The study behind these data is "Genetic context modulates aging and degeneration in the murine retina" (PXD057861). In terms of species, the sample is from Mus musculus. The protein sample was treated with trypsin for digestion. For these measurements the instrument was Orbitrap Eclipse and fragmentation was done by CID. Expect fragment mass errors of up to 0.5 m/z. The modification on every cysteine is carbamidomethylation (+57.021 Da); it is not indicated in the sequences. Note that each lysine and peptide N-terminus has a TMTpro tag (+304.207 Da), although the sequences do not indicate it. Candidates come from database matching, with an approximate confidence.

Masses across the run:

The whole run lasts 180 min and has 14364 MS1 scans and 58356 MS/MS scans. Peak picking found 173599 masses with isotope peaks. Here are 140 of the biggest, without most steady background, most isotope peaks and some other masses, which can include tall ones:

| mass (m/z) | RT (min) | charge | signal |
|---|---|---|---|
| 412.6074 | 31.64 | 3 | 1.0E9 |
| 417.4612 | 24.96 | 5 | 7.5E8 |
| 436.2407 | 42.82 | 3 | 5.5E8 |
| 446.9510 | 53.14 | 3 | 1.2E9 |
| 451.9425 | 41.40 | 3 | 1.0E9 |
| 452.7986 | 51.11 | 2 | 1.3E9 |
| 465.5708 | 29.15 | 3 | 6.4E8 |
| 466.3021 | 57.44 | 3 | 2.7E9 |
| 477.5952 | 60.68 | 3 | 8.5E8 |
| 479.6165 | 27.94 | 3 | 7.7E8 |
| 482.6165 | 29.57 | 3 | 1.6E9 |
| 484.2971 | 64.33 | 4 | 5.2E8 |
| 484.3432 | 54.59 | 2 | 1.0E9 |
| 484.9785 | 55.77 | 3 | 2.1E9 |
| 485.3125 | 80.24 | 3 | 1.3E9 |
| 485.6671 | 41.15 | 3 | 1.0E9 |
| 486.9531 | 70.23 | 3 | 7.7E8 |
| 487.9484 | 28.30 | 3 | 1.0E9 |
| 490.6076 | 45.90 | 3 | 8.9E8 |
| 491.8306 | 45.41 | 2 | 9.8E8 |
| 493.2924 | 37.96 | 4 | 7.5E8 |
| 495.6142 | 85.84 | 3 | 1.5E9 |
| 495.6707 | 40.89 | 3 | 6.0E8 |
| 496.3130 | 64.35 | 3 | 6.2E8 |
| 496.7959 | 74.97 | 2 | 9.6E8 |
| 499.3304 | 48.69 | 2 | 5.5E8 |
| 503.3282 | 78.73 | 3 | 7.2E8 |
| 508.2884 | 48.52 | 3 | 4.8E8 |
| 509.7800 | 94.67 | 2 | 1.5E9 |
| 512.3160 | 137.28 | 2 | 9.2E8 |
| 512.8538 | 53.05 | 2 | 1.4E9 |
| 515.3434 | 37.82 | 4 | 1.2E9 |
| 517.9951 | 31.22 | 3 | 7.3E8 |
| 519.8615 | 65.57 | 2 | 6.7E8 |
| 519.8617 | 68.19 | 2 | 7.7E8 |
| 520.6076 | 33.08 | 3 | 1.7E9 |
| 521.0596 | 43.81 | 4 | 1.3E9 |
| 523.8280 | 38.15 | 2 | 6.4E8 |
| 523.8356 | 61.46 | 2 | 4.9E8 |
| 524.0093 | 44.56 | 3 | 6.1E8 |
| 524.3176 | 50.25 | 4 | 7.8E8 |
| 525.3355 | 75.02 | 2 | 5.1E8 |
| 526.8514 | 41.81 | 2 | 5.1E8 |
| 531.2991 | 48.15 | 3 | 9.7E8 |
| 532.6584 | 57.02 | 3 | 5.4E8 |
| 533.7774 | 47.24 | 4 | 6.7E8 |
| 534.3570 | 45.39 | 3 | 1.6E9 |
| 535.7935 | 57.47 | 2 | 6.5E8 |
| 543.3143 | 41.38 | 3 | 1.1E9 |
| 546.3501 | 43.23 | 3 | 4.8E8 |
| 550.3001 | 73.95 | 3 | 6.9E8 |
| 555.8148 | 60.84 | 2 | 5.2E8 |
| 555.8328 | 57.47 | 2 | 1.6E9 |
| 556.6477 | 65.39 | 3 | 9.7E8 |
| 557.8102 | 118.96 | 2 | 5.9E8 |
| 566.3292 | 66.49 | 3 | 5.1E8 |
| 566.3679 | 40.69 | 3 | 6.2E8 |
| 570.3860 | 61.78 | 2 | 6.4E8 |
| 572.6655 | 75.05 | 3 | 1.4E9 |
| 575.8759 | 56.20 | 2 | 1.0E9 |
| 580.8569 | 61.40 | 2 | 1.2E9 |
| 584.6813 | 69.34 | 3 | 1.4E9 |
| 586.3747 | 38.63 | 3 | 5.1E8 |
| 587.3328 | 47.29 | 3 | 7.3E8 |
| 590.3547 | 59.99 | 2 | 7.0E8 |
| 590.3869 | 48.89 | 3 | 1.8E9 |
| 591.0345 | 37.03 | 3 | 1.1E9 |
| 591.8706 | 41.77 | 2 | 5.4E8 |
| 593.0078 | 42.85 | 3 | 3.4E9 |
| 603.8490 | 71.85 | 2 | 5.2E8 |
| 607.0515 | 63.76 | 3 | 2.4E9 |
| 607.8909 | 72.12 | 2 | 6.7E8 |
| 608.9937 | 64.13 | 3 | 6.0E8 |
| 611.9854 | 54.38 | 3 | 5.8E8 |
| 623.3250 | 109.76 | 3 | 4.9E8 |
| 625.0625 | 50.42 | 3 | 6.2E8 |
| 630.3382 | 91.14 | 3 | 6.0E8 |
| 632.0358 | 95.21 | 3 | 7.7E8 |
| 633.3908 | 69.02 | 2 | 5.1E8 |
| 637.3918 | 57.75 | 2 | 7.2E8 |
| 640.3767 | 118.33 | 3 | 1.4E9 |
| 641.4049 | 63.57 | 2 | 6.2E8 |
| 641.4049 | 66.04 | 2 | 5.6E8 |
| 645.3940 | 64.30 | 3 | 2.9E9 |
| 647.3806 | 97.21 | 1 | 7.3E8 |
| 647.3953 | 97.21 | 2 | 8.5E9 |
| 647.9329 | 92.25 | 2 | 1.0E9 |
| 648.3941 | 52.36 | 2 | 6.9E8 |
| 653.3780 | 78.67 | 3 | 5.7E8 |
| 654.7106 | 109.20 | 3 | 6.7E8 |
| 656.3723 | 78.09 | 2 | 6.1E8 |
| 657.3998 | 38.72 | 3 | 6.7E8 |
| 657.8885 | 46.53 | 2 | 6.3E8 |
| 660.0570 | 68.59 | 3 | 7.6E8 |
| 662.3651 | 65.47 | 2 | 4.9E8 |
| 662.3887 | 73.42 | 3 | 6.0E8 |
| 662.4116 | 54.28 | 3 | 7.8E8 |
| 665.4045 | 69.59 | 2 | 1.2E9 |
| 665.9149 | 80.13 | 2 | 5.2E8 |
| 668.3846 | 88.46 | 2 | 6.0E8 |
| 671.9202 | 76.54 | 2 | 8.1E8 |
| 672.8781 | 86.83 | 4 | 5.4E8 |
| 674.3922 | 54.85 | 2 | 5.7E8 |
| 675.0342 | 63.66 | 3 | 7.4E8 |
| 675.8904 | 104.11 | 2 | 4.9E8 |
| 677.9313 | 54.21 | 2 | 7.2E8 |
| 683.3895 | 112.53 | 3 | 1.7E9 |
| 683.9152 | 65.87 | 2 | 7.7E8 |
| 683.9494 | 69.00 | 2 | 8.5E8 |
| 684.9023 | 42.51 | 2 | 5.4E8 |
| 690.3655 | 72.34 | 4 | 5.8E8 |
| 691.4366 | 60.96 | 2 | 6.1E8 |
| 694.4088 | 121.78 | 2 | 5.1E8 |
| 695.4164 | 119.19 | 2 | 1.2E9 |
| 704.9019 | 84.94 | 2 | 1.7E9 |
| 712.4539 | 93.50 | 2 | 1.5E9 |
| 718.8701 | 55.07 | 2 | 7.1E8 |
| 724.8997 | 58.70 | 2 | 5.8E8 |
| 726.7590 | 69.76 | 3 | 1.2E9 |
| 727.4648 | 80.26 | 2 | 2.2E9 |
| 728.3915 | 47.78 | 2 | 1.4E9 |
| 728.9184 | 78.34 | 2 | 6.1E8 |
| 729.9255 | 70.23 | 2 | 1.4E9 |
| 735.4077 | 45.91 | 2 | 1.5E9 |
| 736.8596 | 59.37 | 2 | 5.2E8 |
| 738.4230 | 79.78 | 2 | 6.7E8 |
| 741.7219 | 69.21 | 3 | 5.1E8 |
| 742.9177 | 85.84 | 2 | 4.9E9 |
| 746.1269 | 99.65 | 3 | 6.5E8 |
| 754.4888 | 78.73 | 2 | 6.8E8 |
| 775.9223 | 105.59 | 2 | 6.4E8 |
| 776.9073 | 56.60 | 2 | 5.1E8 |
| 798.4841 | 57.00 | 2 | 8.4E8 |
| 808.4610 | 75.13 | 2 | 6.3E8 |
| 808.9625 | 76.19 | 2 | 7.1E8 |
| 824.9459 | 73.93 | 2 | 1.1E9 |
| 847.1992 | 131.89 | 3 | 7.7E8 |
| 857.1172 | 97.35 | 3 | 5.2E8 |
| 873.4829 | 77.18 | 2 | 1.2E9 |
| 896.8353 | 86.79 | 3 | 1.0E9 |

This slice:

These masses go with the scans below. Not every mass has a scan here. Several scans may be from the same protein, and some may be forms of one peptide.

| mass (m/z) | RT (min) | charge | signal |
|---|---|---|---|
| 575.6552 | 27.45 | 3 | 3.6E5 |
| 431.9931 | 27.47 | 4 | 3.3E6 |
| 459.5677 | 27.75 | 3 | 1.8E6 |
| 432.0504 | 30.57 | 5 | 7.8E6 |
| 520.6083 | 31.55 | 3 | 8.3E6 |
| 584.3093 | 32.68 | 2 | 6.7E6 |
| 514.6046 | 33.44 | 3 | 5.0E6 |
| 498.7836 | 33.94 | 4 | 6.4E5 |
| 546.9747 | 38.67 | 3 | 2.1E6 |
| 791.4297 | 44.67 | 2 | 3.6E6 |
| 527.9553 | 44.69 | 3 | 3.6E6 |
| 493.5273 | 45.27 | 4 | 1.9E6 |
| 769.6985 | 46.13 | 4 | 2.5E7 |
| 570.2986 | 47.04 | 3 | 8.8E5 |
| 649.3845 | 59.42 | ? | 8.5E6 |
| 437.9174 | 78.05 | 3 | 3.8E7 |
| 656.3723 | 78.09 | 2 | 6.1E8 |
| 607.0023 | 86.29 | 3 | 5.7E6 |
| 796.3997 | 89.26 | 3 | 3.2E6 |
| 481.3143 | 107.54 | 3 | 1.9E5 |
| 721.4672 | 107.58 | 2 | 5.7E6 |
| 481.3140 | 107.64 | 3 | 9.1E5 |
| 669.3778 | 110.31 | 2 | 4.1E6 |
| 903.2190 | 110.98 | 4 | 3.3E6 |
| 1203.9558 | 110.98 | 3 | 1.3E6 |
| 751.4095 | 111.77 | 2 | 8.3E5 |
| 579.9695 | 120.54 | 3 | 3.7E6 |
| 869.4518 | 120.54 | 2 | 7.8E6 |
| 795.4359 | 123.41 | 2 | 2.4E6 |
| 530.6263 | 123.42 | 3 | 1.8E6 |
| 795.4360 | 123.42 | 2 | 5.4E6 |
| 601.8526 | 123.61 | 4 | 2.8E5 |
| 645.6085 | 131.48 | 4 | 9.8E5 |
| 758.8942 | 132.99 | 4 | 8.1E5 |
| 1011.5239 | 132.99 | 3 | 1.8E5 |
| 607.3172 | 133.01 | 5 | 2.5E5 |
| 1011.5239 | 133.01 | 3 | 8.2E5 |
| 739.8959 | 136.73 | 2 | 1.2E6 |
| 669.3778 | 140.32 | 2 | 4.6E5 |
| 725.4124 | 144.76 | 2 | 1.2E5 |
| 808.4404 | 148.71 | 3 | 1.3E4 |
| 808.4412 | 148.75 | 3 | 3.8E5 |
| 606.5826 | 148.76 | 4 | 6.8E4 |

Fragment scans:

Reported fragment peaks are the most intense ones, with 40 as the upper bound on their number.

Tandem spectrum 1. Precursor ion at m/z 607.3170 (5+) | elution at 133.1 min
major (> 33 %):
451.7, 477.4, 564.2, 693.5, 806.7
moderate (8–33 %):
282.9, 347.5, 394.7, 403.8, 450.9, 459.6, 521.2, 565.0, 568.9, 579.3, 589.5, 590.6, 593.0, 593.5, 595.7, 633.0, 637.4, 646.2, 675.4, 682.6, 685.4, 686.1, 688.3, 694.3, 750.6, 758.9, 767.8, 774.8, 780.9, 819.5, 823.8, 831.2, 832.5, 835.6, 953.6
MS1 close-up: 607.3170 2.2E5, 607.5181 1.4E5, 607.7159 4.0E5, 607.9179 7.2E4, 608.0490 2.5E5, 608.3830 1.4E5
Possible peptides:
- DVSSLFPDVVNCMQTDNLELK: firm, 99%
Interpreted peaks: 451.7 y1, 806.7 y4, 564.2 y2, 477.4 b6^2, 693.5 y3 or b4, 953.6 b6, 633.0 y8^2 or b9^2, 835.6 y11^2, 568.9 y7^2, 282.9 y2^2, 682.6 b10^2, 819.5 b12^2, 347.5 y3^2 or b4^2

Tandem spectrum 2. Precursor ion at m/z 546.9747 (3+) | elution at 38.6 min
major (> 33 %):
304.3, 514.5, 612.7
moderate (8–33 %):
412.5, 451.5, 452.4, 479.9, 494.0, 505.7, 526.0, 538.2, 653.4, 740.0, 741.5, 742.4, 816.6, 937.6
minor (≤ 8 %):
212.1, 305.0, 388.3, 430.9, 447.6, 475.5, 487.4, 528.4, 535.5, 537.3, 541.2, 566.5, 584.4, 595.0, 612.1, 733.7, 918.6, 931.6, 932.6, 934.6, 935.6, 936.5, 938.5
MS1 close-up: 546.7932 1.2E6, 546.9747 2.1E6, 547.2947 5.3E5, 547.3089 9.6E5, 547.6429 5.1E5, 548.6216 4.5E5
Possible peptides:
- AVHPNYSDK: firm, 99%
Interpreted peaks: 514.5 y6^2, 612.7 b3, 816.6 y4, 412.5 b5^2, 653.4 y3, 505.7 y6-H2O^2, 494.0 b6^2, 451.5 y1, 566.5 y2, 595.0 b8^2, 475.5 b2, 541.2 p-H2O^3, 447.6 a2

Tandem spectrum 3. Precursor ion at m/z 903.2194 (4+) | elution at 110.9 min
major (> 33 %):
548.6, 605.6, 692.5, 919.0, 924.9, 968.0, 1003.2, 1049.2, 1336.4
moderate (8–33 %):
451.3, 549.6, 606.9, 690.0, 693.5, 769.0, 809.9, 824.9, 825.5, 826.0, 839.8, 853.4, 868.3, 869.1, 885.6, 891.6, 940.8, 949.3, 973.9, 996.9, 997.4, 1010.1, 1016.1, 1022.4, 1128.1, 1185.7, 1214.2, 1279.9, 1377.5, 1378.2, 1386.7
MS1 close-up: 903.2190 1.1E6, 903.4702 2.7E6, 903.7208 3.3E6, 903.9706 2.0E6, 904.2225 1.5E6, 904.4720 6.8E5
Possible peptides:
- YRLPSNVDQSALSCSLSADGMLTFSGPK: good, 90%
Interpreted peaks: 605.6 y3, 548.6 y2, 692.5 y4, 693.5 y4 iso1, 1128.1 b18^2, 839.8 y5, 1377.5 b23-H2O^2, 451.3 y1, 940.8 y6, 549.6 y2 iso1

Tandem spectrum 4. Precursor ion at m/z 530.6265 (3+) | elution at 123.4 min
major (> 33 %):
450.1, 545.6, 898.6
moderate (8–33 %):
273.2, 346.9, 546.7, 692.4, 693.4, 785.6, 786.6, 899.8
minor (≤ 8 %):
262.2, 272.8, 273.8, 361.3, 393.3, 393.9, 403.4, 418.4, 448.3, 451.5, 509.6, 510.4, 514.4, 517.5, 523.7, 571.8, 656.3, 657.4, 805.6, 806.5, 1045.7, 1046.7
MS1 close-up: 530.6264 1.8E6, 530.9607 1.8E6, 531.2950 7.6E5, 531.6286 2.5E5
Possible peptides:
- GFFELFPSVSR: firm, 99%
Interpreted peaks: 450.1 b5^2, 545.6 y5, 898.6 b5, 899.8 b5 iso1, 546.7 y5 iso1, 785.6 b4, 273.2 y5^2, 692.4 y6, 346.9 y6^2, 786.6 b4 iso1, 1045.7 b6, 393.3 b4^2, 509.6 b2, 448.3 y4, 403.4 y7^2, 805.6 y7, 262.2 y2, 361.3 y3, 510.4 b2 iso1, 806.5 y7 iso1

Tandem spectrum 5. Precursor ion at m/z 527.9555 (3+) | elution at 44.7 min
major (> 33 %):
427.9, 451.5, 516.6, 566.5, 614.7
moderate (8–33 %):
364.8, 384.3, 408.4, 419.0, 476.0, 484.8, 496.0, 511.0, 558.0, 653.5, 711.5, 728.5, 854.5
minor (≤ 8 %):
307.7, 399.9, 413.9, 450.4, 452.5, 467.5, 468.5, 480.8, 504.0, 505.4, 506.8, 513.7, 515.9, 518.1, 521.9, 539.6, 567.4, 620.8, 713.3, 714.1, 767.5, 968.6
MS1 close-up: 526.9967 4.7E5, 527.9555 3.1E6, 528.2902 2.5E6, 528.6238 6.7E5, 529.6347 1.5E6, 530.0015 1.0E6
Possible peptides:
- YANNSNYK: firm, 99%
Interpreted peaks: 566.5 b7^2, 451.5 y1, 427.9 b5^2, 614.7 y2, 476.0 b6-H2O^2, 558.0 y7^2, 728.5 y3, 384.3 b4^2, 484.8 b6^2, 419.0 b5-H2O^2, 364.8 y3^2, 711.5 y3-NH3, 653.5 b3, 408.4 y4^2, 854.5 b5, 767.5 b4, 968.6 b6, 452.5 y1 iso1, 539.6 b2

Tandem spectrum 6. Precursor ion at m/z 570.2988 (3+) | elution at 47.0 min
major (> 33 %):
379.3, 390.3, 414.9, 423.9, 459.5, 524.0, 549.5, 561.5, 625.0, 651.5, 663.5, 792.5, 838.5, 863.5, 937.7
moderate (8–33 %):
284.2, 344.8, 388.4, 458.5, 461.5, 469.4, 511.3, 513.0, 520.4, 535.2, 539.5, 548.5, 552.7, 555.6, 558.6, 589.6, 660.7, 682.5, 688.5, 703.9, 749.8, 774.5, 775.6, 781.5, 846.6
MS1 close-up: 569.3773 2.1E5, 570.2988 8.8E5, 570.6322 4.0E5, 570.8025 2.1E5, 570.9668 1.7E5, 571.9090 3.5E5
Possible peptides:
- VANVSAAEDSASQR: firm, 99%
Interpreted peaks: 459.5 b7^2, 651.5 b11-H2O^2, 792.5 y7, 390.3 y3, 663.5 y6, 524.0 b8^2, 625.0 b10^2, 863.5 y8, 548.5 y5, 846.6 b6, 703.9 b12^2, 461.5 y4, 775.6 b5, 589.6 b3, 688.5 b4, 660.7 b11^2, 511.3 y10^2, 774.5 y7-H2O

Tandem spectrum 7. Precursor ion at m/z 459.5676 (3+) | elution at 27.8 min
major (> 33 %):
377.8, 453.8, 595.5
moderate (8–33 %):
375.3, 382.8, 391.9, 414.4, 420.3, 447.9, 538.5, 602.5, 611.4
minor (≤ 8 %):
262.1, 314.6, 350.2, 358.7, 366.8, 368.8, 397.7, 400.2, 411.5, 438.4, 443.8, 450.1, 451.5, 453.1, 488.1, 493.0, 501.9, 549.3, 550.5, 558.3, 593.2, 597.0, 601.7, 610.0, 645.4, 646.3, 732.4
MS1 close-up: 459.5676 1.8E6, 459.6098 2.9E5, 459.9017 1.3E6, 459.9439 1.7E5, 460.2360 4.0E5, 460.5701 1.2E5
Possible peptides:
- QD[-18.0106]DHGYISR: tentative, 45%
- QDD[-18.0106]HGYISR: tentative, 45%
The site of the modification is ambiguous.
Interpreted peaks, assuming the first: 453.8 p-H2O^3, 595.5 y5, 391.9 b4^2, 420.3 b5^2, 382.8 b4-H2O^2, 538.5 y4, 375.3 y3, 366.8 y6^2, 411.5 b5-H2O^2, 501.9 b6^2, 493.0 b6-H2O^2, 645.4 b3, 262.1 y2, 646.3 b3 iso1

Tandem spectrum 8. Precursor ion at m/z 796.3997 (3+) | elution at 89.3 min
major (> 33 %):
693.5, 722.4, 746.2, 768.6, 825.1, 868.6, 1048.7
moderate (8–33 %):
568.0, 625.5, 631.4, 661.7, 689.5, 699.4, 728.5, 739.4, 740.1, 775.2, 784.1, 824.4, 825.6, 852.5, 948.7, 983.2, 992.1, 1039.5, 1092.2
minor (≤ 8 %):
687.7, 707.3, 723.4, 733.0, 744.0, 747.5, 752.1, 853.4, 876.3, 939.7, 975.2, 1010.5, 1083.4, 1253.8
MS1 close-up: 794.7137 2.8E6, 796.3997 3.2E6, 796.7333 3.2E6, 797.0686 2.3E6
Possible peptides:
- YRLPSNVDQSALSCSLSAD: firm, 99%
Interpreted peaks: 825.1 b12^2, 1048.7 b16^2, 768.6 b11^2, 868.6 b13^2, 948.7 b14^2, 739.4 y7, 568.0 b7^2, 992.1 b15^2, 1092.2 b17^2, 689.5 b9^2, 625.5 b8^2, 983.2 b15-H2O^2, 852.5 y8, 1039.5 b16-H2O^2, 1253.8 y12, 939.7 b14-H2O^2, 733.0 b10^2, 1010.5 y10, 853.4 y8 iso1

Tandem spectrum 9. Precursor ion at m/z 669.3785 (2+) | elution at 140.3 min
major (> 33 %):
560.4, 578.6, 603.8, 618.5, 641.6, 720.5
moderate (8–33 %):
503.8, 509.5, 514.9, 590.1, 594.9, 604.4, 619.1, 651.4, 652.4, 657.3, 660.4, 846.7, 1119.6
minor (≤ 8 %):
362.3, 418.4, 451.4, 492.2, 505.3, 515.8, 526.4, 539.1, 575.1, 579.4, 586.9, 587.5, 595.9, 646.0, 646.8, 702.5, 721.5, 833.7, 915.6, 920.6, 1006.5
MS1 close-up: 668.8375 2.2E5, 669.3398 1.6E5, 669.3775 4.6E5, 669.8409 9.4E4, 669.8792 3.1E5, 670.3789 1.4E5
Possible peptides:
- ISIPMCLSL: firm, 99%
Interpreted peaks: 720.5 y6, 618.5 b3, 660.4 p-H2O^2, 846.7 b5, 1119.6 b7, 418.4 b1, 1006.5 b6, 492.2 y4, 505.3 b2, 920.6 y8, 721.5 y6 iso1, 702.5 y6-H2O

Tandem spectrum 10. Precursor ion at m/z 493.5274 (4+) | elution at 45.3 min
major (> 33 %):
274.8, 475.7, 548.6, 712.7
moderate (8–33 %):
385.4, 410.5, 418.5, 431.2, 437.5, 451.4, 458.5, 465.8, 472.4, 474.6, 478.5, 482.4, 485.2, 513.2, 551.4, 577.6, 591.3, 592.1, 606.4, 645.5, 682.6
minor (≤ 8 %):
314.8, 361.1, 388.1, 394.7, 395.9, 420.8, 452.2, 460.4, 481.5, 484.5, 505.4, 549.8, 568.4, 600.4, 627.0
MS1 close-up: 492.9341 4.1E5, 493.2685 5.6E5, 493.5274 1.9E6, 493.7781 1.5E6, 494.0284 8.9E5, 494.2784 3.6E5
Possible peptides:
- FVMHQPHAGNPK: firm, 99%
Interpreted peaks: 475.7 b10^3, 712.7 b10^2, 548.6 y2, 274.8 y2^2, 451.4 y1, 513.2 y7^2, 474.6 b5^2 or y10^3, 410.5 b4^2, 437.5 b9^3, 682.6 b3, 551.4 b2, 418.5 b8^3, 591.3 b7^2, 645.5 y9^2 or y3-NH3, 549.8 y2 iso1, 627.0 b8^2

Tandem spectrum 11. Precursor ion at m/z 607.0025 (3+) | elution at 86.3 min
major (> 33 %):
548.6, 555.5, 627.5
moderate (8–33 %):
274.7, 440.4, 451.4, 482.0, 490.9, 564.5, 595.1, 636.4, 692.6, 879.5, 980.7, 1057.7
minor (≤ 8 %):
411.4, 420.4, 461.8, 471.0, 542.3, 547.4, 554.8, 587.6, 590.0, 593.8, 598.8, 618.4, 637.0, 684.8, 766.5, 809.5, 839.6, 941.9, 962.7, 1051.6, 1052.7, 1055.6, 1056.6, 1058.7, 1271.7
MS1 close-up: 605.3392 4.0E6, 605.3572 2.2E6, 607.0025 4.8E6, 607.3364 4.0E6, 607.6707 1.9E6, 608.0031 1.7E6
Against scan 3, this peptide measures about 1790.86 Da lighter. The peaks in common include that scan's y1, y2, y4 and y5.
Possible peptides:
- SADGMLTFSGPK: firm, 99%
Interpreted peaks: 555.5 b8-H2O^2, 548.6 y2, 627.5 b10-H2O^2, 692.6 y4, 490.9 b7^2, 451.4 y1, 482.0 b7-H2O^2, 564.5 b8^2, 879.5 b6, 980.7 b7, 274.7 y2^2, 636.4 b10^2, 440.4 b6^2, 766.5 b5, 420.4 y5^2, 587.6 y3-H2O, 1271.7 b10, 839.6 y5, 471.0 y6^2

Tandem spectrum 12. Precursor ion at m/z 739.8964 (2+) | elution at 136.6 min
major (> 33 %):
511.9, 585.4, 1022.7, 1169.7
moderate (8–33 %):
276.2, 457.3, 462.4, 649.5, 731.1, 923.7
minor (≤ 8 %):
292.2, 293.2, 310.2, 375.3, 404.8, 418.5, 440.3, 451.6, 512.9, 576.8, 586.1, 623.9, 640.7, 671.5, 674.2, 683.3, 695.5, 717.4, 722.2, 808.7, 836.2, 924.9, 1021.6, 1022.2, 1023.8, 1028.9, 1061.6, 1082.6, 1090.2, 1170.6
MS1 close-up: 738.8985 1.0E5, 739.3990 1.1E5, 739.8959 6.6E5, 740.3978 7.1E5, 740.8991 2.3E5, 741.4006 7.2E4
Possible peptides:
- LYNLDVFQY: firm, 99%
Interpreted peaks: 1022.7 b6, 1169.7 b7, 923.7 b5, 457.3 y3, 731.1 p-H2O^2, 310.2 y2, 1023.8 b6 iso1, 808.7 b4, 440.3 y3-NH3, 292.2 y2-H2O, 695.5 b3, 671.5 y5, 418.5 b1, 1170.6 b7 iso1, 1061.6 y8, 924.9 b5 iso1

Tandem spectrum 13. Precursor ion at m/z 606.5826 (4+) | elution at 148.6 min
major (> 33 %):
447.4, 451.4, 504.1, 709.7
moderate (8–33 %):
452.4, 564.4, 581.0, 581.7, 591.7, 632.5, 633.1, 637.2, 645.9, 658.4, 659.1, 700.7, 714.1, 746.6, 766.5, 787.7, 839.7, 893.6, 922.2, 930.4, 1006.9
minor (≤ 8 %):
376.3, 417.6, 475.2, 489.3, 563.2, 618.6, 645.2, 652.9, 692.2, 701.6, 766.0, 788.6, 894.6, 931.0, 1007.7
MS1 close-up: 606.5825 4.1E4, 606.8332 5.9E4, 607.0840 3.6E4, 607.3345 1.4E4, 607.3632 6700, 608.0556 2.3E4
Possible peptides:
- ALEQFLQEYFDGNLK: firm, 99%
Interpreted peaks: 451.4 y1, 709.7 y9^2, 504.1 b6^2, 447.4 b5^2, 700.7 y9-H2O^2, 787.7 b10^2, 581.0 y7^2, 746.6 b4, 839.7 y11^2, 564.4 y2, 714.1 b9^2, 632.5 b8^2, 893.6 b5, 452.4 y1 iso1, 376.3 b1, 766.0 y10^2, 618.6 b3, 489.3 b2

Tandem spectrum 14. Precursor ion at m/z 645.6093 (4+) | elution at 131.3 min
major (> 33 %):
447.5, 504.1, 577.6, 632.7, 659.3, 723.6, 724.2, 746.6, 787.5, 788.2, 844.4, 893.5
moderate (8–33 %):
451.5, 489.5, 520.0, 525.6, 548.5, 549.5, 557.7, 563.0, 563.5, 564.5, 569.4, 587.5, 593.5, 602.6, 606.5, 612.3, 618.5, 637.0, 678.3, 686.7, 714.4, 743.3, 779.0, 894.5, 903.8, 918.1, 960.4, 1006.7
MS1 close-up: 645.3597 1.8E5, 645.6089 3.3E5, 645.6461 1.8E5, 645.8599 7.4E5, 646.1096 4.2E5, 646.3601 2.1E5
Against scan 13, the neutral mass is about 156.11 Da heavier. Recurring here: scan 13's b2, b3, b4, b5 and b8^2. Shifted by that mass, divided by the ion's charge: that scan's y7^2 to 659.3 (y8^2 here), y10^2 to 844.4 (y11^2 here).
Possible peptides:
- ALEQFLQEYFDGNLKR: firm, 99%
Interpreted peaks: 787.5 y10^2 or b10^2, 659.3 y8^2, 504.1 y6^2 or b6^2, 632.7 b8^2, 723.6 y9^2, 577.6 y7^2, 746.6 b4, 844.4 y11^2, 893.5 b5, 894.5 b5 iso1, 1006.7 y6 or b6, 525.6 y10^3, 489.5 b2, 618.5 b3, 612.3 y12^3

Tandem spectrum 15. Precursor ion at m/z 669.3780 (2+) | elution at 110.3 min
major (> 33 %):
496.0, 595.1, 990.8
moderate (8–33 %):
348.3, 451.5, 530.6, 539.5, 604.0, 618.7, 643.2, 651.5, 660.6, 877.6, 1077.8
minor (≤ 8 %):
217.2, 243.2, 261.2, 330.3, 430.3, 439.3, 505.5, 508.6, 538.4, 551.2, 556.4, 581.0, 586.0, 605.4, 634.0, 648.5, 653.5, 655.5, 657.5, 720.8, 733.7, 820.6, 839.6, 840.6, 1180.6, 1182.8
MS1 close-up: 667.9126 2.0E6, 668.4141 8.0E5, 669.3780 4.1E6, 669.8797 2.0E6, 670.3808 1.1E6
Possible peptides:
- TVLDSGISEL: firm, 99%
Interpreted peaks: 990.8 b7, 660.6 p-H2O^2, 877.6 b6, 348.3 y3, 1077.8 b8, 618.7 b3, 820.6 b5, 733.7 b4, 605.4 y6, 505.5 b2, 261.2 y2, 243.2 y2-H2O, 330.3 y3-H2O

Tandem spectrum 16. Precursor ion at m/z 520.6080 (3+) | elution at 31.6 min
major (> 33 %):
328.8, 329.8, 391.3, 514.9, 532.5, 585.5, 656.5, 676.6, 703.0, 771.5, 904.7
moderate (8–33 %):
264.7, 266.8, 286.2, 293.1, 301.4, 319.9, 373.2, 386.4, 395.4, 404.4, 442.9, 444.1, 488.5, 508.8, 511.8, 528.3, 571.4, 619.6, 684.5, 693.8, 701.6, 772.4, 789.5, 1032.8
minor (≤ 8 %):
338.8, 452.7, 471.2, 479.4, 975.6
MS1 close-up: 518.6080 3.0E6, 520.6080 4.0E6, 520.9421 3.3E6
Possible peptides:
- VQSGLDAGHSER: firm, 99%
Interpreted peaks: 585.5 y5 or b9^2, 676.6 b4, 771.5 y7, 656.5 y6, 328.8 y6^2, 391.3 y3, 904.7 b6, 532.5 b2, 404.4 b1, 693.8 b11^2, 386.4 y7^2 or y11^3, 444.1 b6-H2O^2, 373.2 y3-H2O, 619.6 b3, 442.9 y8^2, 395.4 b5^2, 789.5 b5, 264.7 y4^2, 528.3 y4, 1032.8 b8, 684.5 b11-H2O^2, 319.9 y6-H2O^2, 772.4 y7 iso1, 488.5 b7^2, 479.4 b7-H2O^2, 338.8 b4^2, 471.2 y9^2, 452.7 b6^2, 975.6 b7

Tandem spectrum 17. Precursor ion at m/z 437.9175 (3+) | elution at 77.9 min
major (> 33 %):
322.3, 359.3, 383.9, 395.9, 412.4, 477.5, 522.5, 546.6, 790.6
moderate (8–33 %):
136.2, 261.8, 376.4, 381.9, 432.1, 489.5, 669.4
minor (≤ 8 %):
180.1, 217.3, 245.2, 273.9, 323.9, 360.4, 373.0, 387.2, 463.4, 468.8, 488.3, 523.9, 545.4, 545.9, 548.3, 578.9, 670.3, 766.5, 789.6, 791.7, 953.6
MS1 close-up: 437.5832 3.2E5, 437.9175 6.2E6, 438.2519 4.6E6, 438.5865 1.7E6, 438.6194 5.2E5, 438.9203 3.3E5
Possible peptides:
- ALGPFYPSR: firm, 99%
Interpreted peaks: 383.9 y6^2, 359.3 y3, 546.6 b3, 522.5 y4, 477.5 b6^2, 412.4 y7^2, 322.3 b4^2, 790.6 b5, 395.9 b5^2, 489.5 b2, 669.4 y5, 261.8 y4^2, 432.1 p-H2O^3, 136.2 imm. Y, 376.4 b1, 791.7 b5 iso1, 273.9 b3^2, 360.4 y3 iso1, 766.5 y6, 670.3 y5 iso1, 953.6 b6, 245.2 y2-NH3

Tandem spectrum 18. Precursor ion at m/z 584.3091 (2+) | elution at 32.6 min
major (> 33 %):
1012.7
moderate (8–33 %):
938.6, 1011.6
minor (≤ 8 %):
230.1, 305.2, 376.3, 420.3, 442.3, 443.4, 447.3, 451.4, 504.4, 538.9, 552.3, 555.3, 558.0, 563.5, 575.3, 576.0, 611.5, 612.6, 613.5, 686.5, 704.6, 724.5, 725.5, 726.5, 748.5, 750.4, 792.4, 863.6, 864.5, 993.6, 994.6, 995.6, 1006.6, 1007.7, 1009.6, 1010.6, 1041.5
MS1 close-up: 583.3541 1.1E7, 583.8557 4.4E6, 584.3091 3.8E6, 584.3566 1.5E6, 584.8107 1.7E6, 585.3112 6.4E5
Possible peptides:
- AQSICER: firm, 98%
Interpreted peaks: 993.6 b6, 575.3 p-H2O^2, 704.6 b4, 792.4 y6, 864.5 b5, 376.3 b1, 686.5 b4-H2O, 504.4 b2, 994.6 b6 iso1

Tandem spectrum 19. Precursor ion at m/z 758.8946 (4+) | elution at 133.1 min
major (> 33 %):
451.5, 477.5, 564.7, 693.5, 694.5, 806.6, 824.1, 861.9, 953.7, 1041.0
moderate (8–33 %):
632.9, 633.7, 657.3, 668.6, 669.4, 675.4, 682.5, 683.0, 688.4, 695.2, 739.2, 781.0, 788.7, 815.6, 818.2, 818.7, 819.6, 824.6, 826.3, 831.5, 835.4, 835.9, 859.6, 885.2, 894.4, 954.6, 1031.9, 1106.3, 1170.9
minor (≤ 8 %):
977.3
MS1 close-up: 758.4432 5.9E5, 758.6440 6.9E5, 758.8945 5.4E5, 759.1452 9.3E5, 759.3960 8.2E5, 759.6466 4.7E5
The same neutral mass as scan 1, at another charge and at about the same time. Shared peaks include that scan's b6, b6^2, b10^2, b12^2, y1 and y11^2.
Possible peptides:
- DVSSLFPDVVNCMQTDNLELK: good, 90%
Interpreted peaks: 1041.0 y15^2, 564.7 y2, 953.7 b6, 451.5 y1, 806.6 y4 or b5, 693.5 b4 or y3, 477.5 b6^2, 885.2 y12^2 or b13^2, 954.6 b6 iso1, 819.6 b12^2, 1031.9 y15-H2O^2, 1170.9 y17^2 or b18^2, 682.5 b10^2, 788.7 y4-H2O or b5-H2O, 835.9 y11^2

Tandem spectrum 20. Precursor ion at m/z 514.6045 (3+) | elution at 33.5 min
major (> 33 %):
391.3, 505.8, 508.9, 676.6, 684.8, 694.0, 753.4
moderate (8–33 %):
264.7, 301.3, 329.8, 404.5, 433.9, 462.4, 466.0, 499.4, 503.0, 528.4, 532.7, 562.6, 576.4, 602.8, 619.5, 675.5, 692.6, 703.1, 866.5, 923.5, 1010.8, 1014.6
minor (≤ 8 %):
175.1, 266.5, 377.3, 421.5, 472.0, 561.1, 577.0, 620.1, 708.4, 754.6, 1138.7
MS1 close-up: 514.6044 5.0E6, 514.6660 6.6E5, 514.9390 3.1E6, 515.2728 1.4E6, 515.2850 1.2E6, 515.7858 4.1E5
Against scan 16, this peptide measures about 18.01 Da lighter. The peaks in common include scan 16's b1, b2, b3, b4, y3, y4 and y4^2. Shifted by that mass, divided by the ion's charge: that scan's b8 to 1014.6, b11^2 to 684.8, y7 to 753.4, y8^2 to 433.9, y9^2 to 462.4.
Possible peptides:
- VQSGLD[-18.0106]AGHSER: good, 85%
Interpreted peaks: 508.9 p-H2O^3, 684.8 b11^2, 676.6 b4, 505.8 y10^2, 753.4 y7, 391.3 y3, 404.5 b1, 576.4 b9^2, 532.7 b2, 462.4 y9^2, 528.4 y4, 1010.8 y10, 433.9 y8^2, 1014.6 b8, 866.5 y8, 923.5 y9, 675.5 b11-H2O^2, 264.7 y4^2, 619.5 b3, 561.1 y11-H2O^2, 620.1 b10^2, 175.1 y1, 377.3 y7^2, 1138.7 y11

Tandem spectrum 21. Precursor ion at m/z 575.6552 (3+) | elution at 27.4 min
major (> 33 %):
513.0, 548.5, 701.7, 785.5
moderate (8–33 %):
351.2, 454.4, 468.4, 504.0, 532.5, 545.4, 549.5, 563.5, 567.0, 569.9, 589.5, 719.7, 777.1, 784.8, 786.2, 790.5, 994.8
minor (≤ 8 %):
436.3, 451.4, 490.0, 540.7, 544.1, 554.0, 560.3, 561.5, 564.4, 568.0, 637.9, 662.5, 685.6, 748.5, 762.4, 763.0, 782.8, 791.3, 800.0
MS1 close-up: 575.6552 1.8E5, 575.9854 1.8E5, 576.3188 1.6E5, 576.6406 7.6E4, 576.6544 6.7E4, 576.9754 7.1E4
Against scan 10, this peptide measures about 246.14 Da lighter. Recurring here: that scan's y1, y2 and y7^2. Shifted by that mass, divided by the ion's charge: that scan's b3 to 436.3 (b1 here), b7^2 to 468.4 (b5^2 here), b8^2 to 504.0 (b6^2 here), b10^2 to 589.5 (b8^2 here).
Possible peptides:
- MHQPHAGNPK: firm, 99%
Interpreted peaks: 701.7 b3 or y4-H2O, 548.5 y2, 513.0 y7^2, 504.0 b6^2, 468.4 b5^2, 589.5 b8^2, 719.7 y4, 790.5 y5, 532.5 b7^2, 545.4 a2, 569.9 p-H2O^3, 351.2 b3^2, 549.5 y2 iso1, 662.5 y3, 436.3 b1, 791.3 y5 iso1, 451.4 y1, 637.9 b9^2

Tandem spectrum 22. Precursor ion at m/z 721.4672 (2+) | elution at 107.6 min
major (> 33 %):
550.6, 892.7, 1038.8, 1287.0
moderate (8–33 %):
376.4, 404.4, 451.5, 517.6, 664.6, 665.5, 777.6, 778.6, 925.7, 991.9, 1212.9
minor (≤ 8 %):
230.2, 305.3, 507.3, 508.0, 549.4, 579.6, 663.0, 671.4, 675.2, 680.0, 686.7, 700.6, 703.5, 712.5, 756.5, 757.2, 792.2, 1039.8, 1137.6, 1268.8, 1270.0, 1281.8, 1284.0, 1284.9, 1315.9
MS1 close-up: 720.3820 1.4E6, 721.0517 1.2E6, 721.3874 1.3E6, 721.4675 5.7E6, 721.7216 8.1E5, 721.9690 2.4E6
Possible peptides:
- VIFLDVK: firm, 99%
Interpreted peaks: 892.7 b5, 550.6 y2, 1038.8 y6, 925.7 y5, 404.4 b1, 517.6 b2, 451.5 y1, 665.5 y3, 664.6 b3, 778.6 y4, 991.9 b6, 777.6 b4, 376.4 a1, 712.5 p-H2O^2, 1039.8 y6 iso1

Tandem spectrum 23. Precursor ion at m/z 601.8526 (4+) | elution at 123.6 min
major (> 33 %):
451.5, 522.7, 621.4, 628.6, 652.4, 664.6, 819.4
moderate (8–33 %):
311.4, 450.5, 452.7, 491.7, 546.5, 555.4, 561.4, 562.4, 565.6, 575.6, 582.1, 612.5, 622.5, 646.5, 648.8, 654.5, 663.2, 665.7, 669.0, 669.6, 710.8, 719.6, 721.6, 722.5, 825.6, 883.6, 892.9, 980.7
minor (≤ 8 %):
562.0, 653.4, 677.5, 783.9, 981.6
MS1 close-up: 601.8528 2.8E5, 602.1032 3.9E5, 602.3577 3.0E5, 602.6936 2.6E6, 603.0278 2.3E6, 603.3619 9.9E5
Possible peptides:
- FLVGPYQNTIGAAFVAK: firm, 99%
Interpreted peaks: 451.5 y1, 522.7 y2, 819.4 b13^2, 664.6 b3, 621.4 y3, 892.9 b14^2, 663.2 b9^2, 721.6 b4, 710.8 b10-H2O^2, 612.5 b8^2, 665.7 b3 iso1, 452.7 y1 iso1, 622.5 y3 iso1, 648.8 y10^2, 883.6 b14-H2O^2, 719.6 b10^2, 565.6 b2, 311.4 y3^2, 722.5 b4 iso1, 783.9 b12^2

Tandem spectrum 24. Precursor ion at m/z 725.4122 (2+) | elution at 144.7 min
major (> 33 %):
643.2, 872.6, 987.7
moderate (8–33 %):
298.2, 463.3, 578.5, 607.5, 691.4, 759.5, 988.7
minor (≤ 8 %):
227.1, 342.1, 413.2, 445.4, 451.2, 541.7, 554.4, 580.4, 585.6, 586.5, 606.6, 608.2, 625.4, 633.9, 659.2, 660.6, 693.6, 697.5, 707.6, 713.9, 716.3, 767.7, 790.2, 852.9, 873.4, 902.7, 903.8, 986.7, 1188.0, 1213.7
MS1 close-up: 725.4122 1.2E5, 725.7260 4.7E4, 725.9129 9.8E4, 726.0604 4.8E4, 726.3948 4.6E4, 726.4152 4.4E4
Possible peptides:
- ELLVLDPEAF: firm, 99%
Interpreted peaks: 987.7 b6, 872.6 b5, 463.3 y4, 578.5 y5, 759.5 b4, 988.7 b6 iso1, 691.4 y6, 660.6 b3, 873.4 b5 iso1, 1213.7 b8, 445.4 y4-H2O

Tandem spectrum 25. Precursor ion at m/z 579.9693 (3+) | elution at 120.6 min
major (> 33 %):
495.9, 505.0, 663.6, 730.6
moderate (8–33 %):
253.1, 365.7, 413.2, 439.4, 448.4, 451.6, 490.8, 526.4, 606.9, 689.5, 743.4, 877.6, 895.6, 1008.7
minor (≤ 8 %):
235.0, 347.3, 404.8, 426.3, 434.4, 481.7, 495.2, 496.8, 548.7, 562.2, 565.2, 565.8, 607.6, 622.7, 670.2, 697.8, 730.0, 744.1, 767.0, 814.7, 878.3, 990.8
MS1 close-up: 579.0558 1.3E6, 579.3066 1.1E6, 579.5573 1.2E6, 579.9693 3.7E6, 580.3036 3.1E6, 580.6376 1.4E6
Possible peptides:
- FIQDSIFGLCPH: firm, 99%
Interpreted peaks: 730.6 y6, 495.9 b6-H2O^2, 505.0 b6^2, 663.6 b9^2, 606.9 b8^2, 877.6 b5-H2O, 413.2 y3, 895.6 b5, 448.4 b5^2, 365.7 y6^2, 253.1 y2, 743.4 b10^2, 526.4 y4, 1008.7 b6

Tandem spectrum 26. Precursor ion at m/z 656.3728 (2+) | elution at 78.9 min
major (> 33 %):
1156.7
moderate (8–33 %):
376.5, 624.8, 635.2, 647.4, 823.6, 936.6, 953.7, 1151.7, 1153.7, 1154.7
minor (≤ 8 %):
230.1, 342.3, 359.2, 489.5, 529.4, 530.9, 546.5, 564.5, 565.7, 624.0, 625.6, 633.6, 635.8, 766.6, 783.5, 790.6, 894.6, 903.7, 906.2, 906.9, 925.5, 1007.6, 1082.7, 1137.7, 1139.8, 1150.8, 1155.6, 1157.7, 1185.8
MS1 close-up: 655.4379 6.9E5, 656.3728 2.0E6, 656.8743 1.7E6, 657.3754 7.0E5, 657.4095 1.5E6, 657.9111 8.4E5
The same neutral mass as scan 17, at another charge. Shared peaks include that scan's b1, b2, b3, b5, b6, y3 and y6.
Possible peptides:
- ALGPFYPSR: firm, 99%
Interpreted peaks: 953.7 b6, 936.6 y8, 823.6 y7, 647.4 p-H2O^2, 376.5 b1, 489.5 b2, 546.5 b3, 790.6 b5, 766.6 y6, 1137.7 b8, 359.2 y3, 342.3 y3-NH3

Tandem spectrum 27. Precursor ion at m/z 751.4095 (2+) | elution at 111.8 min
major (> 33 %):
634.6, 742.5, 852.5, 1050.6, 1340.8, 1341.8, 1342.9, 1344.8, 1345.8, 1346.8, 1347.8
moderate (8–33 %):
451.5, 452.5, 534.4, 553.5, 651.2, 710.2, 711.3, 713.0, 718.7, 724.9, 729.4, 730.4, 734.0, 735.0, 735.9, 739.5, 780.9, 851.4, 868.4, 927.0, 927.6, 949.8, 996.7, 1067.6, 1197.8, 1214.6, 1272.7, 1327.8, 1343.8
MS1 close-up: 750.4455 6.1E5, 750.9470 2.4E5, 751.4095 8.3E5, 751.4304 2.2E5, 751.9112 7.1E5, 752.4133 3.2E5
Possible peptides:
- FTWEQAFLR: firm, 99%
Interpreted peaks: 1050.6 y8, 634.6 y5, 742.5 p-H2O^2, 452.5 b1, 868.4 b4, 1214.6 b7, 739.5 b3, 1067.6 b6, 711.3 a3, 949.8 y7, 1327.8 b8, 1197.8 b7-NH3, 996.7 b5, 553.5 b2

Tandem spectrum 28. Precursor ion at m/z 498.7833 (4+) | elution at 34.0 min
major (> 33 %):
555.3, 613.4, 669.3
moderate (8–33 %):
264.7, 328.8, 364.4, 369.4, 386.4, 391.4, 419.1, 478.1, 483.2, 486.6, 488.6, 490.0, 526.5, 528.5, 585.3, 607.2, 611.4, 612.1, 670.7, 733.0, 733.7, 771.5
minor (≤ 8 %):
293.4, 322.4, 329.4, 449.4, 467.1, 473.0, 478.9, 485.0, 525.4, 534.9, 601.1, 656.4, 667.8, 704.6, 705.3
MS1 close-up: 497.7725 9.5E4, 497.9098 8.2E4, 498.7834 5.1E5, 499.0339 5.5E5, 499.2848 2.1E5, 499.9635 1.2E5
Against scan 16, the neutral mass is about 432.30 Da heavier. The peaks in common include scan 16's y3, y4, y6, y6^2 and y7. Shifted by that mass, divided by the ion's charge: that scan's b4^2 to 555.3 (b5^2 here), b5^2 to 611.4 (b6^2 here), b6^2 to 669.3 (b7^2 here), b7^2 to 704.6 (b8^2 here).
Possible peptides:
- KVQSGLDAGHSER: firm, 99%
Interpreted peaks: 669.3 b7^2, 555.3 b5^2, 328.8 y6^2, 483.2 b3^2, 611.4 b6^2, 585.3 y5, 419.1 b2^2, 391.4 y3, 771.5 y7, 733.0 b9^2, 528.5 y4, 386.4 y7^2 or y11^3, 526.5 b4^2, 369.4 b1^2, 293.4 y5^2, 656.4 y6, 704.6 b8^2

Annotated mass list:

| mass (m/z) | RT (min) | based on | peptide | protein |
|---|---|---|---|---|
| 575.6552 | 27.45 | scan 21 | MHQPHAGNPK | Cryaa |
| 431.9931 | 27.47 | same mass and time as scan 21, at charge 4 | MHQPHAGNPK | Cryaa |
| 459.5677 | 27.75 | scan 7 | QD[-18.0106]DHGYISR (site uncertain) | Cryaa |
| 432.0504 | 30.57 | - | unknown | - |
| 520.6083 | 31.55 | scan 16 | VQSGLDAGHSER | Cryaa |
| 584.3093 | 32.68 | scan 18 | AQSICER | Ap2b1 (or a close relative) |
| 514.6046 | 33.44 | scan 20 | VQSGLD[-18.0106]AGHSER | Cryaa |
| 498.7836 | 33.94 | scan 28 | KVQSGLDAGHSER | Cryaa |
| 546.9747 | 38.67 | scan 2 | AVHPNYSDK | Dnpep |
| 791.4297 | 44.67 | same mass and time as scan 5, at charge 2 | YANNSNYK | Magohb (or a close relative) |
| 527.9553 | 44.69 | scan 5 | YANNSNYK | Magohb (or a close relative) |
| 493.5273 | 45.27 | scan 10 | FVMHQPHAGNPK | Cryaa |
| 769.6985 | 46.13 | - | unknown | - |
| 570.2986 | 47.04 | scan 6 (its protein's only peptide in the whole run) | VANVSAAEDSASQR | Ddx56 (rests on one peptide) |
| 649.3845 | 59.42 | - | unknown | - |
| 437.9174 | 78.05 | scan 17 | ALGPFYPSR | Cryaa |
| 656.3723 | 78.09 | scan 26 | ALGPFYPSR | Cryaa |
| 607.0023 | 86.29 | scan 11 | SADGMLTFSGPK | Cryaa |
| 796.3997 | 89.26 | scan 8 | YRLPSNVDQSALSCSLSAD | Cryaa |
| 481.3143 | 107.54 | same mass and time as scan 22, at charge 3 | VIFLDVK | Cryaa |
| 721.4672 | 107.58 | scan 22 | VIFLDVK | Cryaa |
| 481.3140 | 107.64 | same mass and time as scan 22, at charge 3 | VIFLDVK | Cryaa |
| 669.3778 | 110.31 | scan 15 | TVLDSGISEL | Cryaa |
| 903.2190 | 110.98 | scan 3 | YRLPSNVDQSALSCSLSADGMLTFSGPK | Cryaa |
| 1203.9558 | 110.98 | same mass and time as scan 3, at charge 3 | YRLPSNVDQSALSCSLSADGMLTFSGPK | Cryaa |
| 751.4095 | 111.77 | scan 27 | FTWEQAFLR | Smarcal1 |
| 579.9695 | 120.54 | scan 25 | FIQDSIFGLCPH | Pdia3 |
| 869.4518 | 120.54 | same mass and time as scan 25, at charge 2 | FIQDSIFGLCPH | Pdia3 |
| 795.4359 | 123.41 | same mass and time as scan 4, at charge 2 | GFFELFPSVSR | Dnpep |
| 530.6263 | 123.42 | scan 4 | GFFELFPSVSR | Dnpep |
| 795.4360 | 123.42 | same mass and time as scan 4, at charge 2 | GFFELFPSVSR | Dnpep |
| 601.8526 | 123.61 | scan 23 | FLVGPYQNTIGAAFVAK | Rab24 |
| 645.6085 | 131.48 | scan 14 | ALEQFLQEYFDGNLKR | Pdia3 |
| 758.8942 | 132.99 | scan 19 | DVSSLFPDVVNCMQTDNLELK | Ap2b1 |
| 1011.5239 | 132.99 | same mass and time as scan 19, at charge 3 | DVSSLFPDVVNCMQTDNLELK | Ap2b1 |
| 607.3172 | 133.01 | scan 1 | DVSSLFPDVVNCMQTDNLELK | Ap2b1 |
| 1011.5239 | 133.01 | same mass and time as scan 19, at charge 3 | DVSSLFPDVVNCMQTDNLELK | Ap2b1 |
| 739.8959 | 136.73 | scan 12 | LYNLDVFQY | Ganab |
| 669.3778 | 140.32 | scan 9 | ISIPMCLSL | Ganab |
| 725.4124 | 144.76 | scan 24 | ELLVLDPEAF | Bbs1 |
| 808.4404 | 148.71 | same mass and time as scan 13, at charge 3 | ALEQFLQEYFDGNLK | Pdia3 |
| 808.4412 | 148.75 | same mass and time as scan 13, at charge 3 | ALEQFLQEYFDGNLK | Pdia3 |
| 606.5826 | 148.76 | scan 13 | ALEQFLQEYFDGNLK | Pdia3 |

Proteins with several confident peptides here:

- Scans 1, 18 and 19: 2 peptides of AP-2 complex subunit beta (Ap2b1, Q9DBG3). These scans cover residues 46-66 and 237-243 of its 937 residues. 1 of the peptides could also come from a close relative.
- Scans 2 and 4: 2 peptides of Aspartyl aminopeptidase (Dnpep, Q9Z2W0). These scans cover residues 348-356 and 458-468 of its 473 residues.
- Scans 3, 7, 8, 10, 11, 15, 16, 17, 20, 21, 22, 26 and 28: 11 peptides of Alpha-crystallin A chain (Cryaa, P24622). These scans cover residues 13-21, 55-64, 70-81, 95-101, 127-135 and 141-180 of its 196 residues.
- Scans 9 and 12: 2 peptides of Neutral alpha-glucosidase AB (Ganab, Q8BHN3). These scans cover residues 279-287 and 628-636 of its 944 residues.
- Scans 13, 14 and 25: 3 peptides of Protein disulfide-isomerase A3 (Pdia3, P27773). These scans cover residues 235-246 and 348-363 of its 505 residues.